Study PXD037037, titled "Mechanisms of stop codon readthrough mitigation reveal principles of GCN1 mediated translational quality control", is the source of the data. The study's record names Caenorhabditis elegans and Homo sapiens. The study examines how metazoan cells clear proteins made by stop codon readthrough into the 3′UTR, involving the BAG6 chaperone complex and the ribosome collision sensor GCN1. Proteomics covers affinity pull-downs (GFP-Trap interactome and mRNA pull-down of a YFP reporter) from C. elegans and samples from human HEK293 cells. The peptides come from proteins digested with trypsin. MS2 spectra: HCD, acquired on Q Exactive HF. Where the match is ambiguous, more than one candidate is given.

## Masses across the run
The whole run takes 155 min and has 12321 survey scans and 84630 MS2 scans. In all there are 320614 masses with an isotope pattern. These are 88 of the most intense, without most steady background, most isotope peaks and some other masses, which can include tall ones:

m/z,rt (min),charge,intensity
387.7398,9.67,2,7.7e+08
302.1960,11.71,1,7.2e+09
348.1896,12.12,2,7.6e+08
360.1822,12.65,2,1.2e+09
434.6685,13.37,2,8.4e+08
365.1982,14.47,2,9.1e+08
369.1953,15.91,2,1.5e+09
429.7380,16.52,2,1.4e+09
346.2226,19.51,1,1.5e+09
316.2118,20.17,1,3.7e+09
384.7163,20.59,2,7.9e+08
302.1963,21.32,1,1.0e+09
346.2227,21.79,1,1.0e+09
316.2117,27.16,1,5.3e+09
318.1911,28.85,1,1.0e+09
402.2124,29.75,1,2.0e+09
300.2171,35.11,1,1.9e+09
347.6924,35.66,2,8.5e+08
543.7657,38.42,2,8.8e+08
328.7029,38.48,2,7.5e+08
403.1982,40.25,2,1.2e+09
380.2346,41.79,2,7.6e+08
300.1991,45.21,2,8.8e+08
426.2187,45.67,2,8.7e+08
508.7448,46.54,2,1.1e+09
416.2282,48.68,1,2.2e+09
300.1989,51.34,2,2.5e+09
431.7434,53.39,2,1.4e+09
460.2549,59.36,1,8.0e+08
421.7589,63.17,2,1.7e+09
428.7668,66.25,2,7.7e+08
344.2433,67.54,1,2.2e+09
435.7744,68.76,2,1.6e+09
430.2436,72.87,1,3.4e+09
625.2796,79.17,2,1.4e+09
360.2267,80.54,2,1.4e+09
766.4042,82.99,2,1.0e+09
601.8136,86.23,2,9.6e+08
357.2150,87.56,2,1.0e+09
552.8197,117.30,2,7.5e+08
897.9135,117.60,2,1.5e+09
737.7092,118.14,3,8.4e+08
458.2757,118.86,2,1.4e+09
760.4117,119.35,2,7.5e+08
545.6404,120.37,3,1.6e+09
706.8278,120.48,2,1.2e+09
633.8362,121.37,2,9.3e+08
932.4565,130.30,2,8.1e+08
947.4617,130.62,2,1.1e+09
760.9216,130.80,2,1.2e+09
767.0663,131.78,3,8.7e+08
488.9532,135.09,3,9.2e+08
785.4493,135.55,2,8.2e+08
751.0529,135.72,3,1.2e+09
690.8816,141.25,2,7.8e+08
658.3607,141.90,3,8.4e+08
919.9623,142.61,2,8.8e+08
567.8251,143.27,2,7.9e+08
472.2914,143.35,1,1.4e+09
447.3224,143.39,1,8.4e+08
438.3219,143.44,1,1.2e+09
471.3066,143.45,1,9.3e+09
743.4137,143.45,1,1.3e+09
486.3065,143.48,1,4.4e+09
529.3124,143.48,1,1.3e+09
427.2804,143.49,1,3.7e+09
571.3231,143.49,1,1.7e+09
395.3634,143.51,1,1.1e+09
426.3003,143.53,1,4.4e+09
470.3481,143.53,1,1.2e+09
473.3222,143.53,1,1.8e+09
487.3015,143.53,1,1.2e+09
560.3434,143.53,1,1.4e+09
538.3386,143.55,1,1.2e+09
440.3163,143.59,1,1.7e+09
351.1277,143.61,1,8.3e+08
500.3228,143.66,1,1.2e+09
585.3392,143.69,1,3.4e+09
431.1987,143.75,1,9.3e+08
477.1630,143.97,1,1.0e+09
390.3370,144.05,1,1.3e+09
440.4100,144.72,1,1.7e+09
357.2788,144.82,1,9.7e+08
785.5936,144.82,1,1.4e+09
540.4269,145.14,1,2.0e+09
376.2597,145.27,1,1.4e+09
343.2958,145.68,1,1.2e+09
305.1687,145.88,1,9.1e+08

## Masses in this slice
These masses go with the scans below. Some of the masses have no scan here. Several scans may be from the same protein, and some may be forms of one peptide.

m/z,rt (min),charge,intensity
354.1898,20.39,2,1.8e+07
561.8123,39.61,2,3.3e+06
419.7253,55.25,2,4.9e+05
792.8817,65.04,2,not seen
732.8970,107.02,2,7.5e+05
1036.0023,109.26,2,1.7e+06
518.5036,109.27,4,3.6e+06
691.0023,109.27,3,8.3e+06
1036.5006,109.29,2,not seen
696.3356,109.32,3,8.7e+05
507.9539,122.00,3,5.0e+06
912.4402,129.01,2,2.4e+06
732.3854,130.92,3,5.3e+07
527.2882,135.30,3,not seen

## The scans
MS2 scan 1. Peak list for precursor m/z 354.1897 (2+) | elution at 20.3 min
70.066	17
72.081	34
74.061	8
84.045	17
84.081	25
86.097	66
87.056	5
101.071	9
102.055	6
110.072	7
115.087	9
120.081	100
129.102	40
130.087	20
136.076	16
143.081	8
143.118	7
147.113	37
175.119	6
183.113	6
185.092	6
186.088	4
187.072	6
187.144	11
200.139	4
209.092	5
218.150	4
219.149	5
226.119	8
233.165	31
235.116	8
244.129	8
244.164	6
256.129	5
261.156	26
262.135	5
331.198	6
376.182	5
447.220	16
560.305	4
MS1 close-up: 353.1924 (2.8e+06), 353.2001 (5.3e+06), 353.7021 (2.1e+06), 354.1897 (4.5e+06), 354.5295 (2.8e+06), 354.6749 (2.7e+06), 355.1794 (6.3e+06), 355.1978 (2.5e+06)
Proposed peptides:
#1 FIGEGGK [0.75]
Source protein: C2H2-type domain-containing protein (CELE_K11D12.12, Q8T7Z2), if the peptide is right
Matched peaks:
84.05	imm E-H2O
84.08	imm K-NH3
86.10	imm L/I
102.06	imm E
120.08	imm F
129.10	y1-H2O
130.09	y1-NH3
147.11	y1
187.07	int(GE)
233.17	a2
244.13	y3-NH3
261.16	b2
447.22	b4
560.31	y6

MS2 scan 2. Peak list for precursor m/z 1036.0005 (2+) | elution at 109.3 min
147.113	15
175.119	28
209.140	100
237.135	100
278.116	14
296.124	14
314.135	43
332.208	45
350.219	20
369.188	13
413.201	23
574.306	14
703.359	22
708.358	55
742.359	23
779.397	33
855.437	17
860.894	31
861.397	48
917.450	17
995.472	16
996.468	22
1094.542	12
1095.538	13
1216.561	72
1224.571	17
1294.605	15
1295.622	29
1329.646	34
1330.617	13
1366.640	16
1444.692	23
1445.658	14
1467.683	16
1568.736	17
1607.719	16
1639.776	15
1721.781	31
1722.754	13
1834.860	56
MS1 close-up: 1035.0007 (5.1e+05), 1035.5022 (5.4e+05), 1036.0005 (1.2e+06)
Proposed peptides:
#1 HVINYDLPSDVDEYVHR [0.99]
Source protein: ATP-dependent RNA helicase laf-1 (laf-1, D0PV95)
Matched peaks:
175.12	y1
209.14	a2
237.14	b2
278.12	int(NY)
332.21	b3-H2O
350.22	b3
413.20	int(DLPS)
574.31	y4
703.36	y5
742.36	b6
855.44	b7
861.40	y14^2
917.45	y7
1216.56	y10
1329.65	y11
1721.78	y14
1834.86	y15

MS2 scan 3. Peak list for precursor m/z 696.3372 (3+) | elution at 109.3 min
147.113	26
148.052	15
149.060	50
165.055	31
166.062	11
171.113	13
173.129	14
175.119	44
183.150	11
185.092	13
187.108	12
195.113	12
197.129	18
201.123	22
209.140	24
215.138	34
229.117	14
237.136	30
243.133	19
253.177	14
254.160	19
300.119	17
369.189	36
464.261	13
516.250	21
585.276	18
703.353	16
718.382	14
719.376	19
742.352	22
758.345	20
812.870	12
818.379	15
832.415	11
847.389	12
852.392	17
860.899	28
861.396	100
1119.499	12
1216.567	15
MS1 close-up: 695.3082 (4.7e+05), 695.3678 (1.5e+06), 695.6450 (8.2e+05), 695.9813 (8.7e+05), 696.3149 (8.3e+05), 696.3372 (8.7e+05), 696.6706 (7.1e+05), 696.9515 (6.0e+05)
Proposed peptides: no confident match

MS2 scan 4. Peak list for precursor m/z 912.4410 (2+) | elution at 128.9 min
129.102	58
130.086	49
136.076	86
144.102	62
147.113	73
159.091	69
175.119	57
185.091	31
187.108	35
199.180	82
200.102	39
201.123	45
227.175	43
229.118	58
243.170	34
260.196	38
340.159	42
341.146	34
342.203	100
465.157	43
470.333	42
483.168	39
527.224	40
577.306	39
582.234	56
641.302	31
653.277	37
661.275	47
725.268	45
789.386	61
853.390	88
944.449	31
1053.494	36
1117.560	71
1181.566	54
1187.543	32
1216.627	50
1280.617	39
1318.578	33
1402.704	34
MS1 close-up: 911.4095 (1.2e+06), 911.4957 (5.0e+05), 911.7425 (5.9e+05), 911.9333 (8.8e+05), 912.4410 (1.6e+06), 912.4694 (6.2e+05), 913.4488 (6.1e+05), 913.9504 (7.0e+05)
Proposed peptides:
#1 LIDVMDQGLIGM[+15.9949]EGC[+57.0215]R at M+1 [0.20]
#2 LLDSSNSSASASQAMNIK [0.05]
Another sequence also explains some of the peaks.
Source protein: ATP-dependent RNA helicase laf-1 (laf-1, D0PV95), if the peptide is right
Matched peaks under the best match:
175.12	y1
199.18	a2
227.18	b2
342.20	b3
661.28	y6-CH4SO
725.27	y6
1187.54	y11-CH4SO

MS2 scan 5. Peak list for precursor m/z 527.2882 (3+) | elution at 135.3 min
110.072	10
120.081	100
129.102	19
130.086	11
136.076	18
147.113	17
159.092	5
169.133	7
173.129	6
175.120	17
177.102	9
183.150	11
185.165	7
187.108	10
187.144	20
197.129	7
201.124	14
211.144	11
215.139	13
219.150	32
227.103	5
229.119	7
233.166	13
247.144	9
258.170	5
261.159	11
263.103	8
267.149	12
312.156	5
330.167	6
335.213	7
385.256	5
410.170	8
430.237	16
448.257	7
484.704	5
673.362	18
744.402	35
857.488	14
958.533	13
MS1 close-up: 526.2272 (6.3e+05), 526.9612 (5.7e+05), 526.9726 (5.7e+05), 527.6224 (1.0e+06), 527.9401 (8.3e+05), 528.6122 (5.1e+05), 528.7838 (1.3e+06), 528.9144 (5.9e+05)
Proposed peptides:
#1 VFFDITIAGK[+58.0055]PTGR [0.75]
Source protein: Peptidyl-prolyl cis-trans isomerase 7 (cyn-7, P52015), if the peptide is right
Matched peaks:
120.08	imm F
175.12	y1
187.14	int(IT-CO)
197.13	int(IT-H2O)
201.12	int(DI-CO)
215.14	int(IT)
219.15	a2
229.12	int(DI)
247.14	b2
263.10	int(FD)
312.16	int(DIT-H2O)
330.17	int(DIT)
410.17	int(FFD)
430.24	y4
673.36	y6
744.40	y7
857.49	y8
958.53	y9

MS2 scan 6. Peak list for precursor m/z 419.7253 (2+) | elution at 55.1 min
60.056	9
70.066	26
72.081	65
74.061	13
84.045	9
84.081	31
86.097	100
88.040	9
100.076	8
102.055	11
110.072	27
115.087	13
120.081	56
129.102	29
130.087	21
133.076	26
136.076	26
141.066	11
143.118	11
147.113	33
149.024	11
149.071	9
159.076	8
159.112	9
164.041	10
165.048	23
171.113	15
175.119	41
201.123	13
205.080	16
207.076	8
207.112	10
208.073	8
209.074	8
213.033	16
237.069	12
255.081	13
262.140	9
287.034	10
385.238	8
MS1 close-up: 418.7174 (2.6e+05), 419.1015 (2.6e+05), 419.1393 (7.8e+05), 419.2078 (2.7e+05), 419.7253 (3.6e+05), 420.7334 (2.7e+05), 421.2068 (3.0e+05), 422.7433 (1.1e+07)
Proposed peptides: none found

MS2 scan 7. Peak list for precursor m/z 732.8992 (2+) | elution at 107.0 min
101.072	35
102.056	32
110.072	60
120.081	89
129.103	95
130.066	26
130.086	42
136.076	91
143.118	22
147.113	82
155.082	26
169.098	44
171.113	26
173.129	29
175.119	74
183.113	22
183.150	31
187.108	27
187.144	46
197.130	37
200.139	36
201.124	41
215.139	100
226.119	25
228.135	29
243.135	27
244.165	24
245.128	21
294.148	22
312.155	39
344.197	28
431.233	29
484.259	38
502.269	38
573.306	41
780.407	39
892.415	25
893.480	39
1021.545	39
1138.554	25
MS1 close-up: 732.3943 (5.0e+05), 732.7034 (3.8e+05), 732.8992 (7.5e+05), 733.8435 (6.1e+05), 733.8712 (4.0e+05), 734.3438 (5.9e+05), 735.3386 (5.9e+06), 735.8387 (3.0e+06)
Proposed peptides:
#1 ELSLQIFNESRK at M+1 [0.90]
Source protein: ATP-dependent RNA helicase laf-1 (laf-1, D0PV95)
Matched peaks:
101.07	imm Q
102.06	a1
120.08	imm F
129.10	y1-H2O
130.09	y1-NH3
147.11	y1
215.14	a2
243.14	b2
312.16	b3-H2O
502.27	y4-NH3
780.41	y6
893.48	y7
1021.55	y8

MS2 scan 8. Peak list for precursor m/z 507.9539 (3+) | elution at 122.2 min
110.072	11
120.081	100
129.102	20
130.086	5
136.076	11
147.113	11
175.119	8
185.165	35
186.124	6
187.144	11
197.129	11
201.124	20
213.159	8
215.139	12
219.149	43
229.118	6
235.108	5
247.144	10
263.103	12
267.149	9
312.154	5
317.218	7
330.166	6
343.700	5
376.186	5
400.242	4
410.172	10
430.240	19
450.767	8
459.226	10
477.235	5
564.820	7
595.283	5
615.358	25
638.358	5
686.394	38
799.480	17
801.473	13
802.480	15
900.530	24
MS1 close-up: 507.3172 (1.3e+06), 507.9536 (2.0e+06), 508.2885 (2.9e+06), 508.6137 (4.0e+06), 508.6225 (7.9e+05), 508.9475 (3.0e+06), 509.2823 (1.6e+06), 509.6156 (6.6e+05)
Proposed peptides:
#1 VFFDITIAGKPTGR [0.99]
Source protein: Peptidyl-prolyl cis-trans isomerase 7 (cyn-7, P52015)
Matched peaks:
120.08	imm F
175.12	y1
186.12	int(GK)
187.14	int(IT-CO)
197.13	int(IT-H2O)
201.12	int(DI-CO)
215.14	int(IT)
219.15	a2
229.12	int(DI)
235.11	int(FD-CO)
247.14	b2
263.10	int(FD)
312.15	int(DIT-H2O)
330.17	int(DIT)
343.70	y7^2
376.19	int(FDI)
400.24	y8^2
410.17	int(FFD)
430.24	y4
450.77	y9^2
477.24	int(FDIT)
564.82	y11^2
615.36	y6
638.36	y12^2
686.39	y7
799.48	y8
900.53	y9

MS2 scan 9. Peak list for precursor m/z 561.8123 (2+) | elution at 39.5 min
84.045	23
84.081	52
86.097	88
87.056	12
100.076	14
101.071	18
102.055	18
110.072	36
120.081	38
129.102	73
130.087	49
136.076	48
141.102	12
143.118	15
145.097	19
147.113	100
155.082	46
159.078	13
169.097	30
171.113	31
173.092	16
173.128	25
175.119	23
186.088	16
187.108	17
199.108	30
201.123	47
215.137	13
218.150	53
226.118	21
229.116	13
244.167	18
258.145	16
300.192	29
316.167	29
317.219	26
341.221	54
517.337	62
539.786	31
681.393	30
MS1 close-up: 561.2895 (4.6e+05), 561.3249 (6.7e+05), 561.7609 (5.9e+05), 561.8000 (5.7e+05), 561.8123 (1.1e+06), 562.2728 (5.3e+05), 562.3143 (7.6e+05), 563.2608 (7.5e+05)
Proposed peptides:
#1 ATAPTPTAAPPK [0.90]
Source protein: Microtubule End Binding Protein (ebp-1, Q9GRZ1)
Matched peaks:
84.08	imm K-NH3
129.10	y1-H2O
130.09	y1-NH3
145.10	a2
147.11	y1
155.08	b2-H2O
173.09	b2
226.12	b3-H2O
244.17	y2
341.22	y3
681.39	y7

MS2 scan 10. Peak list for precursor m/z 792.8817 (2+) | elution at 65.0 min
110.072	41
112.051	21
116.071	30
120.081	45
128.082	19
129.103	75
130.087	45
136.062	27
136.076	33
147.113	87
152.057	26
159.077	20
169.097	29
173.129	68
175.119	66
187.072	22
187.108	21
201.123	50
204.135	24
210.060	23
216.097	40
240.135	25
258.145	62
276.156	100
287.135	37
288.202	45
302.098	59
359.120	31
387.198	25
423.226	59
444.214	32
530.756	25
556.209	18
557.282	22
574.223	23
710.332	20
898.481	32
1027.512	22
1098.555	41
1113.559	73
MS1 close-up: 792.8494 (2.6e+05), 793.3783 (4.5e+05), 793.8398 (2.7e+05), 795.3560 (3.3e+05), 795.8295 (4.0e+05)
Proposed peptides:
#1 N[+0.9840]GEGLPTEGGPAAGASAK [0.60]
Source protein: Microtubule End Binding Protein (ebp-1, Q9GRZ1), if the peptide is right
Matched peaks:
129.10	y1-H2O
130.09	y1-NH3
147.11	y1
201.12	y2-NH3
216.10	int(GAS)
240.14	int(PAA)
287.14	int(AGAS)
302.10	b3
359.12	b4
557.28	y13^2
1113.56	y13

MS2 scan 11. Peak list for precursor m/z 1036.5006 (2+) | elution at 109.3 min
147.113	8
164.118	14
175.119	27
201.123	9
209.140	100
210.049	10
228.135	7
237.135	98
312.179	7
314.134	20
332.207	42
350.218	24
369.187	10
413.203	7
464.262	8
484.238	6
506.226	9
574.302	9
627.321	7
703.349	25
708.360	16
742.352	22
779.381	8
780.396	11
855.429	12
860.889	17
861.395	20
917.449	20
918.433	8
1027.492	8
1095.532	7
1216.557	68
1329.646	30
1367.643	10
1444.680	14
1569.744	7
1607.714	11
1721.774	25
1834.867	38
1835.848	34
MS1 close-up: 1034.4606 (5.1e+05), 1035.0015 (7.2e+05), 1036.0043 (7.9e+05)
Proposed peptides:
#1 HVINYDLPSDVDEYVHR at M+1 [0.99]
Source protein: ATP-dependent RNA helicase laf-1 (laf-1, D0PV95)
Matched peaks:
175.12	y1
209.14	a2
228.14	int(IN)
237.14	b2
312.18	y2
332.21	b3-H2O
350.22	b3
413.20	int(DLPS)
464.26	b4
506.23	int(INYD)
574.30	y4
627.32	b5
703.35	y5
742.35	b6
855.43	b7
861.40	y14^2
917.45	y7
1027.49	parent-NH3^2
1216.56	y10
1329.65	y11
1444.68	y12
1607.71	y13
1721.77	y14
1834.87	y15

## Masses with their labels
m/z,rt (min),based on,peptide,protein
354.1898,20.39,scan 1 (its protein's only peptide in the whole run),FIGEGGK (uncertain),"C2H2-type domain-containing protein (Q8T7Z2), if the peptide is right (rests on one peptide)"
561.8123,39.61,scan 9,ATAPTPTAAPPK,ebp-1
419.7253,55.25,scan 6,unlabelled,-
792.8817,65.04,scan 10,N[+0.9840]GEGLPTEGGPAAGASAK (uncertain),"ebp-1, if the peptide is right"
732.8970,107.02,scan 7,ELSLQIFNESRK at M+1,laf-1
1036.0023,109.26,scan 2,HVINYDLPSDVDEYVHR,laf-1
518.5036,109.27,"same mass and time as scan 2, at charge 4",HVINYDLPSDVDEYVHR,laf-1
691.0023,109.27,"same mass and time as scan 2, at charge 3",HVINYDLPSDVDEYVHR,laf-1
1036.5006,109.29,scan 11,HVINYDLPSDVDEYVHR at M+1,laf-1
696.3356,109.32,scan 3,unlabelled,-
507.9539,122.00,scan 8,VFFDITIAGKPTGR,cyn-7
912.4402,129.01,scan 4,LIDVMDQGLIGM[+15.9949]EGC[+57.0215]R at M+1 (only a guess),"laf-1, if the peptide is right"
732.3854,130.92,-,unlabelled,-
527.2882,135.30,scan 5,VFFDITIAGK[+58.0055]PTGR (uncertain),"cyn-7, if the peptide is right"

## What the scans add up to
- Scans 2, 7 and 11: 2 peptides of ATP-dependent RNA helicase laf-1 (laf-1, D0PV95). These scans cover residues 326-337 and 563-579 of its 708 residues. Scan 4 may belong here too.